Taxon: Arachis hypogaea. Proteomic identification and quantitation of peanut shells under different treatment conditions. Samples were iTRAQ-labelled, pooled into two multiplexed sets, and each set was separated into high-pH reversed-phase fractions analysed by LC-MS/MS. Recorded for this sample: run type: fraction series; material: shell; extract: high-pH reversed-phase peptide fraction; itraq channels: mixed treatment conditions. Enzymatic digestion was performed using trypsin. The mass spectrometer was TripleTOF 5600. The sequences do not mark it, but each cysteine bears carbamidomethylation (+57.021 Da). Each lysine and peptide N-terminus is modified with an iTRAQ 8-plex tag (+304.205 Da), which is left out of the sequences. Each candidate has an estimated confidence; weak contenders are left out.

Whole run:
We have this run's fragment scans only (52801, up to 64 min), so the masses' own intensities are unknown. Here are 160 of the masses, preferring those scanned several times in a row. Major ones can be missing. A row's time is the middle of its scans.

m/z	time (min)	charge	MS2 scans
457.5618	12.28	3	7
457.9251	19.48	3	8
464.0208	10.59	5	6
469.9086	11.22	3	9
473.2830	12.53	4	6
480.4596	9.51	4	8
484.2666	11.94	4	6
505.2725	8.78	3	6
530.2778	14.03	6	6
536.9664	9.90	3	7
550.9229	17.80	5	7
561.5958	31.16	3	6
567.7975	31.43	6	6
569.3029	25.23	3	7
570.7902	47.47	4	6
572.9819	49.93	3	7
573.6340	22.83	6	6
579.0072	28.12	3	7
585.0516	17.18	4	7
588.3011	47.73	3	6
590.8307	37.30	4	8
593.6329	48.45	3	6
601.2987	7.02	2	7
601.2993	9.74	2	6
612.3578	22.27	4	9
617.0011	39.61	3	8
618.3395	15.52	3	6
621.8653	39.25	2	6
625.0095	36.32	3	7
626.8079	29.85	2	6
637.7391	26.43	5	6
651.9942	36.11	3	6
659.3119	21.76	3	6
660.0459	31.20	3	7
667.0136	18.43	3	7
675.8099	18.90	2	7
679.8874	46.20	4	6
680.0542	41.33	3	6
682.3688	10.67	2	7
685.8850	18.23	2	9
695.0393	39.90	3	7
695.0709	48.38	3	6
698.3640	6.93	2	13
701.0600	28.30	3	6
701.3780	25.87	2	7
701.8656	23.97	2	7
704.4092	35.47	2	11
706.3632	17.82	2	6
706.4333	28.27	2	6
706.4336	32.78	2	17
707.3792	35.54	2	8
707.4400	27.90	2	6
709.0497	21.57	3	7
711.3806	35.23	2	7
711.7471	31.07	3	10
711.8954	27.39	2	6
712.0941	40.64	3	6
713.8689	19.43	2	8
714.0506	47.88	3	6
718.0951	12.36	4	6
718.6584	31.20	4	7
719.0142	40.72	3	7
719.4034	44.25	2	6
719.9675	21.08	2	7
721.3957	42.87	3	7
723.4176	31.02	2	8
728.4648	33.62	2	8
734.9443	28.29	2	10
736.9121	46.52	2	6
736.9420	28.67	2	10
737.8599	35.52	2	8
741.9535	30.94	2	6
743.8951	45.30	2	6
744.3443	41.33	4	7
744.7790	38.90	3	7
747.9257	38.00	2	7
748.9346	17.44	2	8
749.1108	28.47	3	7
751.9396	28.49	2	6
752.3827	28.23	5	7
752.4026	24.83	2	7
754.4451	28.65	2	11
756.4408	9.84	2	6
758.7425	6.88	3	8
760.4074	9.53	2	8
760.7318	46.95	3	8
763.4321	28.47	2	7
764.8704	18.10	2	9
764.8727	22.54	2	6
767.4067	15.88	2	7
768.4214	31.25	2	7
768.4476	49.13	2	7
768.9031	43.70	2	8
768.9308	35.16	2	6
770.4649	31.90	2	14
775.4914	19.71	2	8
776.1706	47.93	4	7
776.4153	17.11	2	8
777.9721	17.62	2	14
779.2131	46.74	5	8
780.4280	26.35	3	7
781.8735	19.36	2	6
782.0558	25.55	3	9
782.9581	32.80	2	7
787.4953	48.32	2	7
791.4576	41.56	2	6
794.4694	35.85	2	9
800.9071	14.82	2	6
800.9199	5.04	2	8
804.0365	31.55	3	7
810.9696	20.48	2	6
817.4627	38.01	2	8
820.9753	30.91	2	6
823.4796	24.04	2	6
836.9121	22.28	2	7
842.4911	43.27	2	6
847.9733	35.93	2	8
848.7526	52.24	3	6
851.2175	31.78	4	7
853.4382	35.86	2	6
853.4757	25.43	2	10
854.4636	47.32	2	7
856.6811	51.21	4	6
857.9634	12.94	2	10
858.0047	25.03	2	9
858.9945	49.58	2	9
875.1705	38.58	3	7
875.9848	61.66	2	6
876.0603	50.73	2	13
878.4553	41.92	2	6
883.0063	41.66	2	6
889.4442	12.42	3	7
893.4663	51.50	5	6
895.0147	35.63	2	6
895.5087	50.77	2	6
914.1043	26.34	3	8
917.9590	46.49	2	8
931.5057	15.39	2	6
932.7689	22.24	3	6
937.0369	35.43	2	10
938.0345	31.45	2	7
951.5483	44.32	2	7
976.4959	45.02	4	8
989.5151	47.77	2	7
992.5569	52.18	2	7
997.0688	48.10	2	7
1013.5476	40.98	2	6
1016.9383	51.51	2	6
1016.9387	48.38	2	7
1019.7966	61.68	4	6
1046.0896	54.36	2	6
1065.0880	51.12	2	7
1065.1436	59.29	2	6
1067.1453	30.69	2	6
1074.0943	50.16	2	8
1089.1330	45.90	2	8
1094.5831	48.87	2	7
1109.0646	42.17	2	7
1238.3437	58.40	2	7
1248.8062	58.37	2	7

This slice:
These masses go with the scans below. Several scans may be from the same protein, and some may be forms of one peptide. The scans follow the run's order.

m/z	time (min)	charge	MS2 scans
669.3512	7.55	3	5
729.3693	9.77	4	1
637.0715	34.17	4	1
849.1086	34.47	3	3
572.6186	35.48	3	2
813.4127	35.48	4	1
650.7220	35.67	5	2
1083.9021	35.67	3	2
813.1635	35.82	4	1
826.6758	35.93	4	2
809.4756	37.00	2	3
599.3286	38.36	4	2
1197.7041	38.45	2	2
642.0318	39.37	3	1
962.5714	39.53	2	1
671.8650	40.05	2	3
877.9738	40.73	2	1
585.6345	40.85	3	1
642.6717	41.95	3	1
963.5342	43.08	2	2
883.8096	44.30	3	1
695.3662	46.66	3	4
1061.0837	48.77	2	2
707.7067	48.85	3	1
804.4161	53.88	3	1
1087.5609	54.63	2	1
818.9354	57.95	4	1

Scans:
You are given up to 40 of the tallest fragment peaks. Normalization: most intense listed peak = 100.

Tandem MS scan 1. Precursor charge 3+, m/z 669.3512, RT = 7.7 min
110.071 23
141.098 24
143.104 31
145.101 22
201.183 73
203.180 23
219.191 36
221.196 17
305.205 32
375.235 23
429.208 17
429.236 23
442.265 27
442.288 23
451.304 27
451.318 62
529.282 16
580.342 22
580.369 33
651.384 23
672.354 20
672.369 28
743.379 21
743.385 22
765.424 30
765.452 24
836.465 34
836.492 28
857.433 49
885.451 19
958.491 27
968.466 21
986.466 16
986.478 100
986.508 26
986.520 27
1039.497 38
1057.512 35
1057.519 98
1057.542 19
Assigned peaks: 451.32 = y1 | 580.37 = y2 | 651.38 = y3 | 765.45 = y4 | 836.47 = y5 | 442.27 = b1 | 672.35 = b3 | 743.39 = b4 | 857.43 = b5 | 986.48 = b6 | 1057.52 = b7 | 968.47 = b6-H2O | 1039.50 = b7-H2O | 110.07 = imm H
Best candidate: HTEANEALANAEK, probability 99%
From: Alpha-1,4 glucan phosphorylase (Ahy_A10g047551, A0A445B2U3)

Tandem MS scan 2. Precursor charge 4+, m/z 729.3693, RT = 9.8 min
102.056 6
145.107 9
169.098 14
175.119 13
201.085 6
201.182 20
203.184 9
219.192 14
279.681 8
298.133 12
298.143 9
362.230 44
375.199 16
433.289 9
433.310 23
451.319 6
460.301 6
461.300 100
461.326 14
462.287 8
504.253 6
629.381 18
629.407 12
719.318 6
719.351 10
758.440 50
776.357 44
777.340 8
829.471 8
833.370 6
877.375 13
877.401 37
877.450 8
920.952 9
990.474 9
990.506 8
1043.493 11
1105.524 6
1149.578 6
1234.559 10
Assigned peaks: 175.12 = y1 | 375.20 = y3 | 719.32 = y7 | 776.36 = y8 | 877.40 = y9 | 990.47 = y10 | 1105.52 = y11 | 1234.56 = y12 | 877.45 = y14^2 | 920.95 = y15^2 | 362.23 = b1 | 461.30 = b2 | 629.38 = b4 | 758.44 = b5 | 829.47 = b6 | 433.31 = a2 | 169.10 = int PA | 201.09 = int AE | 102.06 = imm E
Best candidate: GVPAEAGTSSSKEDITGGSAEAER, probability 99%
From: Protein kinase domain-containing protein (Ahy_A01g000383, A0A445EKE5)

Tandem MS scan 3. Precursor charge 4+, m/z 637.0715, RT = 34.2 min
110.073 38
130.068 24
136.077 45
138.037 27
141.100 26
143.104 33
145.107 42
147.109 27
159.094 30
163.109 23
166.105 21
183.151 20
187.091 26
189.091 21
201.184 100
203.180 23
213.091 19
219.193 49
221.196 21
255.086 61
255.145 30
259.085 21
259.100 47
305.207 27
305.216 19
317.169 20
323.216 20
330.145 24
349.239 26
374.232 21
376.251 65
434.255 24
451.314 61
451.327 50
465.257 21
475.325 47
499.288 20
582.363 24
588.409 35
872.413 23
Assigned peaks: 872.41 = y7 | 376.25 = b1 | 475.33 = b2 | 588.41 = b3 | 255.15 = y2-NH3
Best candidate: AVLVDGVSRVEEDEEDLNPR, probability 60%
From: CYTH domain-containing protein (Ahy_B01g055289, A0A445AVR9), if the peptide is right

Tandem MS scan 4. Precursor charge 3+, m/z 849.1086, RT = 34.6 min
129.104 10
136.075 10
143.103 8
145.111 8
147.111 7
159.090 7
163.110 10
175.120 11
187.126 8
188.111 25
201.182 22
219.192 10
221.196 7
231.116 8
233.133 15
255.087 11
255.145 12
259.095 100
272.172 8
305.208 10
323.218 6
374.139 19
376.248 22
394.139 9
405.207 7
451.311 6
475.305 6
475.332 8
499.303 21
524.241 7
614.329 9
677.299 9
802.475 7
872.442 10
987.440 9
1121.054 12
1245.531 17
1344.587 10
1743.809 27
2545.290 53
Assigned peaks: 175.12 = y1 | 272.17 = y2 | 499.30 = y4 | 614.33 = y5 | 987.44 = y8 | 1245.53 = y10 | 1344.59 = y11 | 1743.81 = y15 | 376.25 = b1 | 255.15 = y2-NH3
Best candidate: AVLVDGVSRVEEDEEDLNPR, probability 90%
From: CYTH domain-containing protein (Ahy_B01g055289, A0A445AVR9)

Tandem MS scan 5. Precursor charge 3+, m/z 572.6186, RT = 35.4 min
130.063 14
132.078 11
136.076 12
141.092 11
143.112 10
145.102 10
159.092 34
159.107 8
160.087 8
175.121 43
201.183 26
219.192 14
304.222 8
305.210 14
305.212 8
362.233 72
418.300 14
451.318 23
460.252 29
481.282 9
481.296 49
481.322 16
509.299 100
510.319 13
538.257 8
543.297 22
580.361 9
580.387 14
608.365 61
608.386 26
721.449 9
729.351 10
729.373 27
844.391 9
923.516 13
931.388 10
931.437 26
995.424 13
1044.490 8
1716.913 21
Assigned peaks: 175.12 = y1 | 460.25 = y4 | 995.42 = y8 | 362.23 = b1 | 509.30 = b2 | 608.37 = b3 | 721.45 = b4 | 923.52 = b6 | 844.39 = y7-CH4SO | 580.39 = a3 | 159.09 = imm W | 305.21 = whole tag
Best candidate: GFVISDWM(+15.99)GIDR, probability 99%
From: beta-glucosidase (Ahy_B07g088346, A0A444YE88)

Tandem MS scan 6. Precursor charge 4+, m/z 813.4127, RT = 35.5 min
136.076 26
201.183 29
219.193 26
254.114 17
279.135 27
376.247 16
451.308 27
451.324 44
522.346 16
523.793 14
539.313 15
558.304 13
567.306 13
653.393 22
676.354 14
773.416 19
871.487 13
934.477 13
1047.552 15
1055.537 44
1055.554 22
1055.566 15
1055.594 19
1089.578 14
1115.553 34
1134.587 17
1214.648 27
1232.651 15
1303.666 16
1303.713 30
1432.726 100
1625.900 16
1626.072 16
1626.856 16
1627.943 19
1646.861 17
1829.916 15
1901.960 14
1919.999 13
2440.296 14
Assigned peaks: 451.32 = y1 | 522.35 = y2 | 653.39 = y3 | 1055.55 = y7 | 376.25 = b1 | 539.31 = b2 | 567.31 = b7^2 | 1232.65 = b8 | 1303.71 = b9 | 1432.73 = b10 | 773.42 = b11^2 | 1646.86 = b12 | 1214.65 = b8-H2O | 1829.92 = b14-H2O | 1901.96 = b15-NH3 | 136.08 = imm Y
Best candidate: AYHEQLSVAEITNSAFEPSSMMAK isolated at M+1, probability 65%; or AYHEQLSVAEITN(+0.98)SAFEPSSMMAK, probability 20%
From: Tubulin alpha chain (Ahy_A07g033303, A0A445BU13)

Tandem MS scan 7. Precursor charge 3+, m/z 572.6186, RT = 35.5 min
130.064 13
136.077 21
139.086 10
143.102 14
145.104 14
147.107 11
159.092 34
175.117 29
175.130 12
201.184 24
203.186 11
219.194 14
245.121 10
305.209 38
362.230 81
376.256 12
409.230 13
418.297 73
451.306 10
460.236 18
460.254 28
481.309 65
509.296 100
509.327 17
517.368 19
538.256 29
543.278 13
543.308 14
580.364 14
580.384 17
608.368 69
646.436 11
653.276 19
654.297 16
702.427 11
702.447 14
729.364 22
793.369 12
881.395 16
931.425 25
The same precursor as scan 5 and at about the same time. The peaks in common include scan 5's b1, b2, b3, y1 and y4.
Assigned peaks: 175.12 = y1 | 460.25 = y4 | 793.37 = y6 | 362.23 = b1 | 509.30 = b2 | 608.37 = b3 | 729.36 = y6-CH4SO | 931.43 = y8-CH4SO | 481.31 = a2 | 580.38 = a3 | 159.09 = imm W | 305.21 = whole tag
Best candidate: GFVISDWM(+15.99)GIDR, probability 99%
From: beta-glucosidase (Ahy_B07g088346, A0A444YE88)

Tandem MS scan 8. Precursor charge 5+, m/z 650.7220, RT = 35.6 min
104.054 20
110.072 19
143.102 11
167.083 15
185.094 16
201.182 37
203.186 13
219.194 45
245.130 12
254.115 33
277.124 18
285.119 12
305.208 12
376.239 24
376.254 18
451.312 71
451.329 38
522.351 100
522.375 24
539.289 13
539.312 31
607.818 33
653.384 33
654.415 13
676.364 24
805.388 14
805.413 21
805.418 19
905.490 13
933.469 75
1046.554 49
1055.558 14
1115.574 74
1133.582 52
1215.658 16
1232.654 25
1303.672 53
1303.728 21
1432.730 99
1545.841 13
Assigned peaks: 451.31 = y1 | 522.35 = y2 | 653.38 = y3 | 1055.56 = y7 | 376.25 = b1 | 539.31 = b2 | 676.36 = b3 | 805.41 = b4 | 933.47 = b5 | 1046.55 = b6 | 1133.58 = b7 | 1232.65 = b8 | 1303.67 = b9 | 1432.73 = b10 | 1545.84 = b11 | 1115.57 = b7-H2O | 607.82 = b8-H2O^2 | 104.05 = imm M | 110.07 = imm H
Best candidate: AYHEQLSVAEITNSAFEPSSMMAK, probability 99%
From: Tubulin alpha chain (Ahy_A07g033303, A0A445BU13)

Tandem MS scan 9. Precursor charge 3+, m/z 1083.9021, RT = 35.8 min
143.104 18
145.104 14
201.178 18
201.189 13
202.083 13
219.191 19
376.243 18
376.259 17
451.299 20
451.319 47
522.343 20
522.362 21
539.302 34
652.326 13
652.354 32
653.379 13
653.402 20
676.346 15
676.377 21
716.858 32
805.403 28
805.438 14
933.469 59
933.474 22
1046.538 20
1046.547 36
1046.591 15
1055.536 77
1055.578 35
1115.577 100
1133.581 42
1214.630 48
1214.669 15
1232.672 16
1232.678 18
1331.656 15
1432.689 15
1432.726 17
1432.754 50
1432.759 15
Same neutral mass as scan 8, at another charge and at about the same time. The peaks in common include scan 8's b5, b6, b7, b8, b10, y1, y2 and y7.
Assigned peaks: 451.32 = y1 | 522.36 = y2 | 653.40 = y3 | 1055.54 = y7 | 1331.66 = y9 | 376.24 = b1 | 676.38 = b3 | 805.40 = b4 | 933.47 = b5 | 1046.55 = b6 | 1133.58 = b7 | 1232.67 = b8 | 652.35 = b9^2 | 1432.73 = b10 | 1115.58 = b7-H2O | 1214.63 = b8-H2O | 202.08 = int NS
Best candidate: AYHEQLSVAEITNSAFEPSSMMAK, probability 99%
From: Tubulin alpha chain (Ahy_A07g033303, A0A445BU13)

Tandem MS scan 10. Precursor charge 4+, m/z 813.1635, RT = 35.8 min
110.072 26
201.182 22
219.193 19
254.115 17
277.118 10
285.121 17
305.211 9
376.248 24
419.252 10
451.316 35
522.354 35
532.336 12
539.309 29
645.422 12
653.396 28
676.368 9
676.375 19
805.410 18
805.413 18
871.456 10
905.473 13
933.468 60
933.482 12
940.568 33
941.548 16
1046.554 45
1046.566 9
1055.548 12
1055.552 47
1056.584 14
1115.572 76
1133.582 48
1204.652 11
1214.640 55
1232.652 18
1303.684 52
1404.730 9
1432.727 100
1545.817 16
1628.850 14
Same neutral mass as scan 8, in a different charge state and at about the same time. Shared peaks include that scan's b8, b9, b10, b11, y1, y2, y3 and y7.
Assigned peaks: 451.32 = y1 | 522.35 = y2 | 653.40 = y3 | 871.46 = y5 | 1055.55 = y7 | 376.25 = b1 | 539.31 = b2 | 676.38 = b3 | 805.41 = b4 | 933.47 = b5 | 1046.55 = b6 | 1133.58 = b7 | 1232.65 = b8 | 1303.68 = b9 | 1432.73 = b10 | 1545.82 = b11 | 1115.57 = b7-H2O | 1214.64 = b8-H2O | 1628.85 = b12-H2O | 905.47 = a5 | 1204.65 = a8 | 1404.73 = a10 | 277.12 = int FE | 110.07 = imm H | 305.21 = whole tag
Best candidate: AYHEQLSVAEITNSAFEPSSMMAK, probability 99%
From: Tubulin alpha chain (Ahy_A07g033303, A0A445BU13)

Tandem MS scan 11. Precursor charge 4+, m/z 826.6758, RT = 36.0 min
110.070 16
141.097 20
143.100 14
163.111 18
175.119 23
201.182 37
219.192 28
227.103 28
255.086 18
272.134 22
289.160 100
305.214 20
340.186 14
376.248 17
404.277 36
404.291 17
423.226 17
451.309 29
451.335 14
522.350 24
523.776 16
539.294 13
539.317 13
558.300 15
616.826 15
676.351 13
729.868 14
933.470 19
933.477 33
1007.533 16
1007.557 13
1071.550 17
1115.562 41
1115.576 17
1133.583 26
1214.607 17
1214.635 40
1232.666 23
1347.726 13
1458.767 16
Assigned peaks: 451.31 = y1 | 522.35 = y2 | 1071.55 = y7 | 376.25 = b1 | 539.32 = b2 | 933.47 = b5 | 523.78 = b6^2 | 1133.58 = b7 | 1232.67 = b8 | 616.83 = b8^2 | 1458.77 = b10 | 729.87 = b10^2 | 1115.58 = b7-H2O | 558.30 = b7-H2O^2 | 1214.64 = b8-H2O | 340.19 = int PEI | 110.07 = imm H | 305.21 = whole tag
Best candidate: AYHEQLSVPEITNAVFEPSSM(+15.99)MAK, probability 45%; or AYHEQLSVPEITNAVFEPSSMM(+15.99)AK, probability 45%
From: a variant or close relative of Tubulin alpha chain (Ahy_A07g033303, A0A445BU13)

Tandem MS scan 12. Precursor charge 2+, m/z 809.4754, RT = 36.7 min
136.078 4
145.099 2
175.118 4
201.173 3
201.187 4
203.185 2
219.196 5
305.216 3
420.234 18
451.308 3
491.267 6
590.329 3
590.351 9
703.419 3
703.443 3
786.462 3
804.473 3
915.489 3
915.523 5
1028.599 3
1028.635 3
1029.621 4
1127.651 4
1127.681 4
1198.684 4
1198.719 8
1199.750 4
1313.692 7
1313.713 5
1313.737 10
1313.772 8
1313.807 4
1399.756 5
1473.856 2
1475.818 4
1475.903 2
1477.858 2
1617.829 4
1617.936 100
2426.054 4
Assigned peaks: 175.12 = y1 | 915.52 = y8 | 1028.60 = y9 | 1127.68 = y10 | 1198.72 = y11 | 420.23 = b1 | 491.27 = b2 | 590.35 = b3 | 703.42 = b4 | 804.47 = b5 | 786.46 = b5-H2O | 1617.94 = parent
Best candidate: DAVITLQGVLER, probability 99%
From: ABC-type xenobiotic transporter (Ahy_A10g051313, A0A445BCC1)

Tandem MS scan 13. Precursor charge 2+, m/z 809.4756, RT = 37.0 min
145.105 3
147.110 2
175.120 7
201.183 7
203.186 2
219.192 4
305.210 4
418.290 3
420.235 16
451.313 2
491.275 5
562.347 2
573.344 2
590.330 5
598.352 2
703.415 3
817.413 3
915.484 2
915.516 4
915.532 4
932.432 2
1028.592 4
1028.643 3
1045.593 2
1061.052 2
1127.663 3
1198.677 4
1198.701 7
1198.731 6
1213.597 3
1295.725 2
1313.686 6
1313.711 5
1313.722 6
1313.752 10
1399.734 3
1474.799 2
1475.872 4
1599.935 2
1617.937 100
The same precursor as scan 12 and at about the same time. The peaks in common include scan 12's b1, b2, b4, y1, y8, y9, y10 and y11.
Assigned peaks: 175.12 = y1 | 573.34 = y5 | 915.53 = y8 | 1028.59 = y9 | 1127.66 = y10 | 1198.70 = y11 | 420.24 = b1 | 491.28 = b2 | 590.33 = b3 | 703.42 = b4 | 1045.59 = b7 | 562.35 = a3 | 1617.94 = parent | 305.21 = whole tag
Best candidate: DAVITLQGVLER, probability 99%
From: ABC-type xenobiotic transporter (Ahy_A10g051313, A0A445BCC1)

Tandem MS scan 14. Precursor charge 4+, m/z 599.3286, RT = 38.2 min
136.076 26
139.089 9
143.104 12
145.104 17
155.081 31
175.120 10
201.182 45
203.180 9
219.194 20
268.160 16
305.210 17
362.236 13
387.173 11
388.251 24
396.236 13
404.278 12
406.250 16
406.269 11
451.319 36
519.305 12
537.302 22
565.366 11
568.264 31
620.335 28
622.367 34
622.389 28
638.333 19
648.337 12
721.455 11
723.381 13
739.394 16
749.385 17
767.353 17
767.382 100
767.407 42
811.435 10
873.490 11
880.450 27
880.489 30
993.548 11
Assigned peaks: 451.32 = y1 | 565.37 = y2 | 622.39 = y3 | 721.46 = y4 | 537.30 = b2 | 767.38 = b4 | 880.49 = b5 | 993.55 = b6 | 620.34 = b3-H2O | 749.39 = b4-H2O
Best candidate: TMTEIIPGLQGDIVGNK, probability 99%
From: beta-glucosidase (Ahy_B07g088346, A0A444YE88)

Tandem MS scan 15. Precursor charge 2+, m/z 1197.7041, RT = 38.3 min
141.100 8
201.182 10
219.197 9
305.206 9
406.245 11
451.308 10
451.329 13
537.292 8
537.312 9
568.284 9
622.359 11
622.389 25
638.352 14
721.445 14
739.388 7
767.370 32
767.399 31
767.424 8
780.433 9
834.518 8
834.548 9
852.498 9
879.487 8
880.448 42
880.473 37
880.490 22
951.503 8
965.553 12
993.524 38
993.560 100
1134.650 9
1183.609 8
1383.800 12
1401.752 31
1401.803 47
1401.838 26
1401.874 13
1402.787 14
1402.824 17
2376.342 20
The same neutral mass as scan 14, in a different charge state and at about the same time. Shared peaks include that scan's b2, b4, b5, b6, y3 and y4.
Assigned peaks: 622.39 = y3 | 721.45 = y4 | 834.55 = y5 | 1134.65 = y8 | 1401.80 = y11 | 537.29 = b2 | 638.35 = b3 | 767.40 = b4 | 880.47 = b5 | 993.56 = b6 | 1383.80 = y11-H2O
Best candidate: TMTEIIPGLQGDIVGNK, probability 99%
From: beta-glucosidase (Ahy_B07g088346, A0A444YE88)

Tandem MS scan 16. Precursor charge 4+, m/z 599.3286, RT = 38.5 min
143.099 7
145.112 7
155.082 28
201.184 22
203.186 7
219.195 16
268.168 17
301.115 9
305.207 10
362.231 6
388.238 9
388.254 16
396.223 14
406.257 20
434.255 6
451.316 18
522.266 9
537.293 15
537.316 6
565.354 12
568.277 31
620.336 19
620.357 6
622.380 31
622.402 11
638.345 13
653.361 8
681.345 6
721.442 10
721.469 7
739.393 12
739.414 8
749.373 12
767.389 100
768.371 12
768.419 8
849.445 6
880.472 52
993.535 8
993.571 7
Same precursor as scan 14 and at about the same time. The peaks in common include scan 14's b2, b4, b5, y1, y2, y3 and y4.
Assigned peaks: 451.32 = y1 | 565.35 = y2 | 622.38 = y3 | 721.44 = y4 | 406.26 = b1 | 537.29 = b2 | 638.35 = b3 | 767.39 = b4 | 880.47 = b5 | 993.57 = b6 | 620.34 = b3-H2O | 749.37 = b4-H2O | 739.39 = a4 | 155.08 = int PG | 301.12 = int QGD | 396.22 = int PGLQ
Best candidate: TMTEIIPGLQGDIVGNK, probability 99%
From: beta-glucosidase (Ahy_B07g088346, A0A444YE88)

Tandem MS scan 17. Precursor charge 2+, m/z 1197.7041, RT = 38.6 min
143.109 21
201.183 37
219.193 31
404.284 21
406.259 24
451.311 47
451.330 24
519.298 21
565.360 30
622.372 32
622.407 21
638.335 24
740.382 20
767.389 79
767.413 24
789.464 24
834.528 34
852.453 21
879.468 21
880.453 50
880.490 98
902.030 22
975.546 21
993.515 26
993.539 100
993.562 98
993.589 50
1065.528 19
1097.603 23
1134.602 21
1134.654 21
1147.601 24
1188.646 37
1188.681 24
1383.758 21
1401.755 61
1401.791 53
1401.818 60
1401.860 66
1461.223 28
The same precursor as scan 15 and at about the same time. Recurring here: that scan's b4, b5, b6, y5, y8 and y11.
Assigned peaks: 451.31 = y1 | 565.36 = y2 | 622.37 = y3 | 834.53 = y5 | 1134.65 = y8 | 1401.79 = y11 | 406.26 = b1 | 767.39 = b4 | 880.49 = b5 | 993.56 = b6 | 519.30 = b2-H2O | 975.55 = b6-H2O | 1188.68 = parent-H2O^2
Best candidate: TMTEIIPGLQGDIVGNK, probability 99%
From: beta-glucosidase (Ahy_B07g088346, A0A444YE88)

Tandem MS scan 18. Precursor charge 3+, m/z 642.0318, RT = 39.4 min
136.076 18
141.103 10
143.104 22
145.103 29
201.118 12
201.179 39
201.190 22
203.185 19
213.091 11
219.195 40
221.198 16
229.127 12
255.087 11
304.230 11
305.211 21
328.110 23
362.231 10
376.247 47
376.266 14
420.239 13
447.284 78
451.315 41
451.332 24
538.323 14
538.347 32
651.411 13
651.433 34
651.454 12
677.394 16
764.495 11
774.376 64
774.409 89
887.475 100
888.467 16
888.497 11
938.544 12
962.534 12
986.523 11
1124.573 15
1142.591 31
Assigned peaks: 451.32 = y1 | 538.35 = y2 | 651.43 = y3 | 376.25 = b1 | 447.28 = b2 | 887.48 = b6 | 1142.59 = b9-H2O | 328.11 = int PDD | 305.21 = whole tag
Best candidate: AAPDDLVSSILSK, probability 99%
From: Plastid lipid-associated protein/fibrillin conserved domain-containing protein (Ahy_A06g030329, A0A445CVZ1)

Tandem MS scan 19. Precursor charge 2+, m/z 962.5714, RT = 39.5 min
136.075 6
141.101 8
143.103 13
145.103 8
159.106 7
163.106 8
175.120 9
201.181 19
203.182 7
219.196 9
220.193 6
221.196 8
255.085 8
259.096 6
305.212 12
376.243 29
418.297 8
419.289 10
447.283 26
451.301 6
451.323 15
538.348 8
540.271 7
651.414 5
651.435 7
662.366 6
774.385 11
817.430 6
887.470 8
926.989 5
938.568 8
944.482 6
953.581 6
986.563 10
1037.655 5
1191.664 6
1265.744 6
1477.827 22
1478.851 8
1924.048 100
The same neutral mass as scan 18, at another charge and at about the same time. Recurring here: that scan's b1, b2, b6, y1, y2 and y3.
Assigned peaks: 451.32 = y1 | 538.35 = y2 | 651.44 = y3 | 938.57 = y6 | 1037.66 = y7 | 1265.74 = y9 | 1477.83 = y11 | 376.24 = b1 | 447.28 = b2 | 774.39 = b5 | 887.47 = b6 | 986.56 = b7 | 419.29 = a2 | 305.21 = whole tag
Best candidate: AAPDDLVSSILSK, probability 99%
From: Plastid lipid-associated protein/fibrillin conserved domain-containing protein (Ahy_A06g030329, A0A445CVZ1)

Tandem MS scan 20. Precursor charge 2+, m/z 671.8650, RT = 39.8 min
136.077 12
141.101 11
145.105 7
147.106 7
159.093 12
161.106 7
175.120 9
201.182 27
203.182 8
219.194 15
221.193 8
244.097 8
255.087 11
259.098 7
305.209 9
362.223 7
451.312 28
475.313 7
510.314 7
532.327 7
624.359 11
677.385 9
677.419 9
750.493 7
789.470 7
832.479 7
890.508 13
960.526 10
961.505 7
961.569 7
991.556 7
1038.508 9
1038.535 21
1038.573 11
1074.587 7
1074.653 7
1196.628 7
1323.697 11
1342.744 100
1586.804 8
Assigned peaks: 175.12 = y1 | 1342.74 = parent
Best candidate: SSMLNALFR, probability 60%
From: ABC-type xenobiotic transporter (Ahy_A10g051313, A0A445BCC1), if the peptide is right

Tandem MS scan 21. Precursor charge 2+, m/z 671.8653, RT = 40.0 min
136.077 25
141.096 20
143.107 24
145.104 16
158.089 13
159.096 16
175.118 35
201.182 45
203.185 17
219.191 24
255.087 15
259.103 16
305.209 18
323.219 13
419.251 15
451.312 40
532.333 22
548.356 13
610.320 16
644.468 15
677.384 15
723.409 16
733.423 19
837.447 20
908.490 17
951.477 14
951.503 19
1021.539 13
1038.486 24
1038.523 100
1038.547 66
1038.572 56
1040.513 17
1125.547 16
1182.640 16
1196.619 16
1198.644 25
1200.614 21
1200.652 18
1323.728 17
Assigned peaks: 175.12 = y1 | 733.42 = y6 | 951.50 = y8 | 610.32 = b3 | 723.41 = b4 | 837.45 = b5 | 908.49 = b6
Best candidate: SSMLNALFR, probability 99%
From: ABC-type xenobiotic transporter (Ahy_A10g051313, A0A445BCC1)

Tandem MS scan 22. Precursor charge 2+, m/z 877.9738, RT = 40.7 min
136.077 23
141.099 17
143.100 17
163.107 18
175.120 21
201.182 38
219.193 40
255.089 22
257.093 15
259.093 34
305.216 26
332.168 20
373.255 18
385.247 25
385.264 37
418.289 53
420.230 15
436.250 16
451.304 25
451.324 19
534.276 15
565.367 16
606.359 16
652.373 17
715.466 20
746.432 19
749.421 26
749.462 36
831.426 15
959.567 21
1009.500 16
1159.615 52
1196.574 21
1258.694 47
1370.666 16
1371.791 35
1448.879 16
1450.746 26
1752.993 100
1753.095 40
Assigned peaks: 175.12 = y1 | 385.25 = y3 | 1009.50 = y9 | 420.23 = b1 | 534.28 = b2 | 746.43 = b4 | 1370.67 = b10
Best candidate: DNVLFGSAFDPIR, probability 75%
From: ABC-type xenobiotic transporter (Ahy_A10g051313, A0A445BCC1), if the peptide is right

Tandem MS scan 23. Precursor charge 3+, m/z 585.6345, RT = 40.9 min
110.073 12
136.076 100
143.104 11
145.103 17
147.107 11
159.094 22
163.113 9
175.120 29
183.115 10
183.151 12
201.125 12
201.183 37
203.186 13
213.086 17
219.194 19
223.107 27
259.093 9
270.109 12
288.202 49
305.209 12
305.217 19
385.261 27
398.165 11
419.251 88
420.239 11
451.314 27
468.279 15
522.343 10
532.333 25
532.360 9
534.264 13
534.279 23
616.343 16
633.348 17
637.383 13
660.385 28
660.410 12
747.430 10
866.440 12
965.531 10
Assigned peaks: 175.12 = y1 | 288.20 = y2 | 385.26 = y3 | 420.24 = b1 | 534.28 = b2 | 633.35 = b3 | 305.21 = whole tag
Best candidate: DNVLFGSAFDPIR, probability 99%
From: ABC-type xenobiotic transporter (Ahy_A10g051313, A0A445BCC1)

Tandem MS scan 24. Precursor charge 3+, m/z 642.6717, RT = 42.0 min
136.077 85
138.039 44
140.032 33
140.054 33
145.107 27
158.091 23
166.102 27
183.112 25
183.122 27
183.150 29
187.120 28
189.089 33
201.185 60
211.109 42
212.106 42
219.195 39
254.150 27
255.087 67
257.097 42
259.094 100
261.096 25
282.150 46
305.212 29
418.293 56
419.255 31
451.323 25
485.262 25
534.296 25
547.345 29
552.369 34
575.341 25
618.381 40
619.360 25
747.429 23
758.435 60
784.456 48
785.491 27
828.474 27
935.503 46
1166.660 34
Assigned peaks: 451.32 = y1 | 552.37 = y2 | 828.47 = y4 | 418.29 = b1 | 935.50 = b6 | 136.08 = imm Y | 305.21 = whole tag
Best candidate: ILSEMGYEFTK, probability 99%
From: Maf-like protein (Ahy_A03g010149, A0A445DLB3)

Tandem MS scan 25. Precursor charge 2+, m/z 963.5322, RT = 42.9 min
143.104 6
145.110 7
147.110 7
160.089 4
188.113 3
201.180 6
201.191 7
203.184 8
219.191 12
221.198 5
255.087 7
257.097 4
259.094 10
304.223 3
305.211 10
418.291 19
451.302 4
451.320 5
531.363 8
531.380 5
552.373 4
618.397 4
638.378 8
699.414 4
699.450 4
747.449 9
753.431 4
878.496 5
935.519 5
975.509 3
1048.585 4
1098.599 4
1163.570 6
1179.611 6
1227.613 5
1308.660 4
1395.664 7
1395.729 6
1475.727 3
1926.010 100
The same neutral mass as scan 24, in a different charge state. Recurring here: scan 24's b1, b6, y1 and y2.
Assigned peaks: 451.32 = y1 | 552.37 = y2 | 1179.61 = y7 | 1308.66 = y8 | 1395.66 = y9 | 418.29 = b1 | 531.38 = b2 | 747.45 = b4 | 878.50 = b5 | 935.52 = b6 | 1098.60 = b7 | 1227.61 = b8 | 1475.73 = b10 | 305.21 = whole tag
Best candidate: ILSEMGYEFTK, probability 99%
From: Maf-like protein (Ahy_A03g010149, A0A445DLB3)

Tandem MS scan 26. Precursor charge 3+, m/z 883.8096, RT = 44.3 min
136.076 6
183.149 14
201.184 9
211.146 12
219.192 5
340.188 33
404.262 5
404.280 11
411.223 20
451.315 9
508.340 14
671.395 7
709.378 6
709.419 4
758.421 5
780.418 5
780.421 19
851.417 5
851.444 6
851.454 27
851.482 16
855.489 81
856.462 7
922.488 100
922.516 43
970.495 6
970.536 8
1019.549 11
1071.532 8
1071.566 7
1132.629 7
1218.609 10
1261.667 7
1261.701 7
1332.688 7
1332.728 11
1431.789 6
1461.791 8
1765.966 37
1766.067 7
Assigned peaks: 451.32 = y1 | 508.34 = y2 | 671.40 = y3 | 758.42 = y4 | 855.49 = y5 | 970.50 = y6 | 1071.57 = y7 | 1218.61 = y8 | 404.28 = b1 | 709.38 = b4 | 780.42 = b5 | 851.45 = b6 | 922.49 = b7 | 1019.55 = b8 | 1132.63 = b9 | 1261.67 = b10 | 1332.73 = b11 | 1431.79 = b12 | 1071.53 = y18-NH3^2 | 411.22 = int APIE | 136.08 = imm Y
Best candidate: VSSMAAAPIEAVFTDPSYGK, probability 99%
From: Polyribonucleotide nucleotidyltransferase 2, mitochondrial (Ahy_A05g023460, A0A445D3J6)

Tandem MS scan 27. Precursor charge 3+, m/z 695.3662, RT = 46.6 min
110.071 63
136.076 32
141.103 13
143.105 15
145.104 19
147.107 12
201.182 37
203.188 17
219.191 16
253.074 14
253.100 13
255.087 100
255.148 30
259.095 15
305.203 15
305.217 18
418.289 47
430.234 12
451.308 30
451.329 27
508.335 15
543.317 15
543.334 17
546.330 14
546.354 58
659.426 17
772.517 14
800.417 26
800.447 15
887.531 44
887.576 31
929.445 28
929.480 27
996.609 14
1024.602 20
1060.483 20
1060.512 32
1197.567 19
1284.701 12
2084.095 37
Assigned peaks: 430.23 = y4 | 543.32 = y5 | 800.42 = y7 | 929.48 = y8 | 1060.51 = y9 | 1197.57 = y10 | 418.29 = b1 | 546.35 = b2 | 659.43 = b3 | 772.52 = b4 | 887.53 = b5 | 1024.60 = b6 | 1284.70 = b8 | 255.15 = y2-NH3 | 996.61 = a6 | 2084.10 = parent | 110.07 = imm H
Best candidate: LQILDHMEQEISAPR, probability 99%
From: Polyribonucleotide nucleotidyltransferase 2, mitochondrial (Ahy_A05g023460, A0A445D3J6)

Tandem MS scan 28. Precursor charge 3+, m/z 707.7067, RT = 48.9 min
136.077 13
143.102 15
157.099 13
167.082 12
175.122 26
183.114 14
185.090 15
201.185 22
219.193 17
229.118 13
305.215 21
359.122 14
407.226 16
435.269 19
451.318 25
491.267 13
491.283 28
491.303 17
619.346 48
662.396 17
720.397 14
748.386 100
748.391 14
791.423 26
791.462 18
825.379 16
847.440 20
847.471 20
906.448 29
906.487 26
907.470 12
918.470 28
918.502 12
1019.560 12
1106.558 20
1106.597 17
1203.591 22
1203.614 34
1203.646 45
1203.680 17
Assigned peaks: 175.12 = y1 | 435.27 = y3 | 662.40 = y5 | 1019.56 = y8 | 1106.60 = y9 | 1203.65 = y10 | 491.28 = b1 | 619.35 = b2 | 748.39 = b3 | 847.47 = b4 | 918.50 = b5 | 720.40 = a3 | 359.12 = int DEN | 305.22 = whole tag
Best candidate: WQEVAPSIDENLFIR, probability 99%
From: FAD-binding PCMH-type domain-containing protein (Ahy_B03g062117, A0A444ZT41)

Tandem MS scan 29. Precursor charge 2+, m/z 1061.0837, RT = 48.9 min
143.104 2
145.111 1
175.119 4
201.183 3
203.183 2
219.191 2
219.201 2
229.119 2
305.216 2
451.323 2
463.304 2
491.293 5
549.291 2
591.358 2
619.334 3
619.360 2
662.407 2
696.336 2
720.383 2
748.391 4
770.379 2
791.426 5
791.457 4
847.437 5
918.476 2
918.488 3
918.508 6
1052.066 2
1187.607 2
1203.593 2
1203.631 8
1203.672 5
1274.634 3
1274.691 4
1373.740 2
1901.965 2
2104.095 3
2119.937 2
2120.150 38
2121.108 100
Same neutral mass as scan 28, at another charge and at about the same time. Shared peaks include that scan's b1, b2, b3, b5, y1, y5 and y10.
Assigned peaks: 175.12 = y1 | 662.41 = y5 | 791.43 = y6 | 1203.63 = y10 | 1274.69 = y11 | 1373.74 = y12 | 491.29 = b1 | 619.36 = b2 | 748.39 = b3 | 918.51 = b5 | 463.30 = a1 | 591.36 = a2 | 1052.07 = parent-H2O^2
Best candidate: WQEVAPSIDENLFIR, probability 99%
From: FAD-binding PCMH-type domain-containing protein (Ahy_B03g062117, A0A444ZT41)

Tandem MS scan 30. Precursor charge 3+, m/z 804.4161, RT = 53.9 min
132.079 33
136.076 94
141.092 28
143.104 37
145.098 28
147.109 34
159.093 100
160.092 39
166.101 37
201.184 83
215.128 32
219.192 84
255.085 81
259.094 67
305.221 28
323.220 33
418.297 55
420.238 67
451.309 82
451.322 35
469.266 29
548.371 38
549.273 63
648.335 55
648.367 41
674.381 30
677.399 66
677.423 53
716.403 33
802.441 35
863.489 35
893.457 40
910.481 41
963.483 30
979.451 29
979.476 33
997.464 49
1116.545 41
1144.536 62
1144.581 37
Assigned peaks: 451.32 = y1 | 677.42 = y3 | 863.49 = y4 | 420.24 = b1 | 549.27 = b2 | 997.46 = b6 | 1144.54 = b7 | 979.48 = b6-H2O | 1116.55 = a7 | 136.08 = imm Y | 159.09 = imm W
Best candidate: DEVFN(+0.98)SFYQLWPEK, probability 95%
From: Alpha-1,4 glucan phosphorylase (Ahy_A10g047551, A0A445B2U3)

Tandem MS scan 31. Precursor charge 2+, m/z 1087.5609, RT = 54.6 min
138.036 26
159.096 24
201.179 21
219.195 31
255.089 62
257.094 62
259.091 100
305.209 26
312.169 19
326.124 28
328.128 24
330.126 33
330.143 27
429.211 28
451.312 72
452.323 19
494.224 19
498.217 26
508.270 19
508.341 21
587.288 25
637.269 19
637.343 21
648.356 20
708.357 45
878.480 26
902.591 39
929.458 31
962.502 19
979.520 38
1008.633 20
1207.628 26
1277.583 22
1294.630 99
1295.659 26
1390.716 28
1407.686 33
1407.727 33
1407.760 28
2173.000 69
Assigned peaks: 637.34 = y5 | 708.36 = y6 | 878.48 = y8 | 979.52 = y9 | 1207.63 = y11 | 1294.63 = y12 | 1407.73 = y13 | 1295.66 = b9 | 962.50 = y9-NH3 | 1390.72 = y13-NH3 | 330.14 = int NNT | 429.21 = int ISNN
Best candidate: AVCMISNNTAVAEVFSR isolated at M+1, probability 60%
From: a variant or close relative of Tubulin alpha chain (Ahy_A07g033303, A0A445BU13), if the peptide is right

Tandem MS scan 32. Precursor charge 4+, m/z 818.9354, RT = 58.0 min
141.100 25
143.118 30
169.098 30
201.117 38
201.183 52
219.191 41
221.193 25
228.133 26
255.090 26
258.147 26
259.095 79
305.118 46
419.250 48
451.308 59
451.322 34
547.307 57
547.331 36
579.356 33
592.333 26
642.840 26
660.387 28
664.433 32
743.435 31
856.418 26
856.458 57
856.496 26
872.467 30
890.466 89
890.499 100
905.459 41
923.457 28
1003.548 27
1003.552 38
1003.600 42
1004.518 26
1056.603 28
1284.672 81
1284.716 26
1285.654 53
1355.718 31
Assigned peaks: 856.46 = y8 | 1284.67 = y12 | 642.84 = y12^2 | 1355.72 = y13 | 419.25 = b1 | 547.31 = b2 | 660.39 = b3 | 890.50 = b5 | 856.42 = y16-H2O^2 | 743.44 = b4-H2O | 872.47 = b5-H2O
Best candidate: NQLTELISGLAVQDMAPMSLGLSHSLSR, probability 90%
From: Nop domain-containing protein (Ahy_A03g016320, A0A445E2V1)

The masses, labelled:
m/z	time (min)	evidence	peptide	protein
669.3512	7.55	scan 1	HTEANEALANAEK	Alpha-1,4 glucan phosphorylase (A0A445B2U3)
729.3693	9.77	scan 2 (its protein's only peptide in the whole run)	GVPAEAGTSSSKEDITGGSAEAER	Protein kinase domain-containing protein (A0A445EKE5) (rests on one peptide)
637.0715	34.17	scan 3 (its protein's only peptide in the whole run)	AVLVDGVSRVEEDEEDLNPR (uncertain)	CYTH domain-containing protein (A0A445AVR9), if the peptide is right (rests on one peptide)
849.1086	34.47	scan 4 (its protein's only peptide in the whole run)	AVLVDGVSRVEEDEEDLNPR	CYTH domain-containing protein (A0A445AVR9) (rests on one peptide)
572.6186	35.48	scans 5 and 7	GFVISDWM(+15.99)GIDR	beta-glucosidase (A0A444YE88)
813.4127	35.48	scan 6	AYHEQLSVAEITNSAFEPSSMMAK isolated at M+1 (uncertain)	Tubulin alpha chain (A0A445BU13)
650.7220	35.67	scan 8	AYHEQLSVAEITNSAFEPSSMMAK	Tubulin alpha chain (A0A445BU13)
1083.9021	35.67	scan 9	AYHEQLSVAEITNSAFEPSSMMAK	Tubulin alpha chain (A0A445BU13)
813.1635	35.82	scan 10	AYHEQLSVAEITNSAFEPSSMMAK	Tubulin alpha chain (A0A445BU13)
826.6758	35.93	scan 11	AYHEQLSVPEITNAVFEPSSM(+15.99)MAK (site uncertain)	a variant or close relative of Tubulin alpha chain (A0A445BU13)
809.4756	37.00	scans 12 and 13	DAVITLQGVLER	ABC-type xenobiotic transporter (A0A445BCC1)
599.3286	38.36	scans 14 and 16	TMTEIIPGLQGDIVGNK	beta-glucosidase (A0A444YE88)
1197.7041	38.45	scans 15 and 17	TMTEIIPGLQGDIVGNK	beta-glucosidase (A0A444YE88)
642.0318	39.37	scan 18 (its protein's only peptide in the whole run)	AAPDDLVSSILSK	Plastid lipid-associated protein/fibrillin conserved domain-containing protein (A0A445CVZ1) (rests on one peptide)
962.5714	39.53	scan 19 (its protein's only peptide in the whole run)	AAPDDLVSSILSK	Plastid lipid-associated protein/fibrillin conserved domain-containing protein (A0A445CVZ1) (rests on one peptide)
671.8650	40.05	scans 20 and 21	SSMLNALFR	ABC-type xenobiotic transporter (A0A445BCC1)
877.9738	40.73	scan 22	DNVLFGSAFDPIR (uncertain)	ABC-type xenobiotic transporter (A0A445BCC1), if the peptide is right
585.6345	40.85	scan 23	DNVLFGSAFDPIR	ABC-type xenobiotic transporter (A0A445BCC1)
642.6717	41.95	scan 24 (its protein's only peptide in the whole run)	ILSEMGYEFTK	Maf-like protein (A0A445DLB3) (rests on one peptide)
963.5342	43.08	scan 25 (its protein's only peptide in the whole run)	ILSEMGYEFTK	Maf-like protein (A0A445DLB3) (rests on one peptide)
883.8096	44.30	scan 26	VSSMAAAPIEAVFTDPSYGK	Polyribonucleotide nucleotidyltransferase 2, mitochondrial (A0A445D3J6)
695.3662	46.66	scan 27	LQILDHMEQEISAPR	Polyribonucleotide nucleotidyltransferase 2, mitochondrial (A0A445D3J6)
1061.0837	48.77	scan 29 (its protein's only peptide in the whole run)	WQEVAPSIDENLFIR	FAD-binding PCMH-type domain-containing protein (A0A444ZT41) (rests on one peptide)
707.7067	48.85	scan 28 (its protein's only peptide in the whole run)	WQEVAPSIDENLFIR	FAD-binding PCMH-type domain-containing protein (A0A444ZT41) (rests on one peptide)
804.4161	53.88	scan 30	DEVFN(+0.98)SFYQLWPEK	Alpha-1,4 glucan phosphorylase (A0A445B2U3)
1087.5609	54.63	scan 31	AVCMISNNTAVAEVFSR isolated at M+1 (uncertain)	a variant or close relative of Tubulin alpha chain (A0A445BU13), if the peptide is right
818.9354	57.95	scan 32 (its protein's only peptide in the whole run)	NQLTELISGLAVQDMAPMSLGLSHSLSR	Nop domain-containing protein (A0A445E2V1) (rests on one peptide)

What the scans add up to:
- Scans 1 and 30: 2 peptides of Alpha-1,4 glucan phosphorylase (Ahy_A10g047551, A0A445B2U3). These scans cover residues 343-355 and 607-620 of its 981 residues.
- Scans 5, 7, 14, 15, 16 and 17: 2 peptides of beta-glucosidase (Ahy_B07g088346, A0A444YE88). These scans cover residues 198-214 and 306-317 of its 630 residues.
- Scans 6, 8, 9, 10 and 11: 2 peptides of Tubulin alpha chain (Ahy_A07g033303, A0A445BU13) or of its close relatives. Scan 31 may belong here too.
- Scans 12, 13, 21 and 23: 3 peptides of ABC-type xenobiotic transporter (Ahy_A10g051313, A0A445BCC1). These scans cover residues 703-715, 1284-1292 and 1552-1563 of its 1624 residues. Scans 20 and 22 may belong here too.
- Scans 26 and 27: 2 peptides of Polyribonucleotide nucleotidyltransferase 2, mitochondrial (Ahy_A05g023460, A0A445D3J6). These scans cover residues 294-313 and 588-602 of its 1005 residues.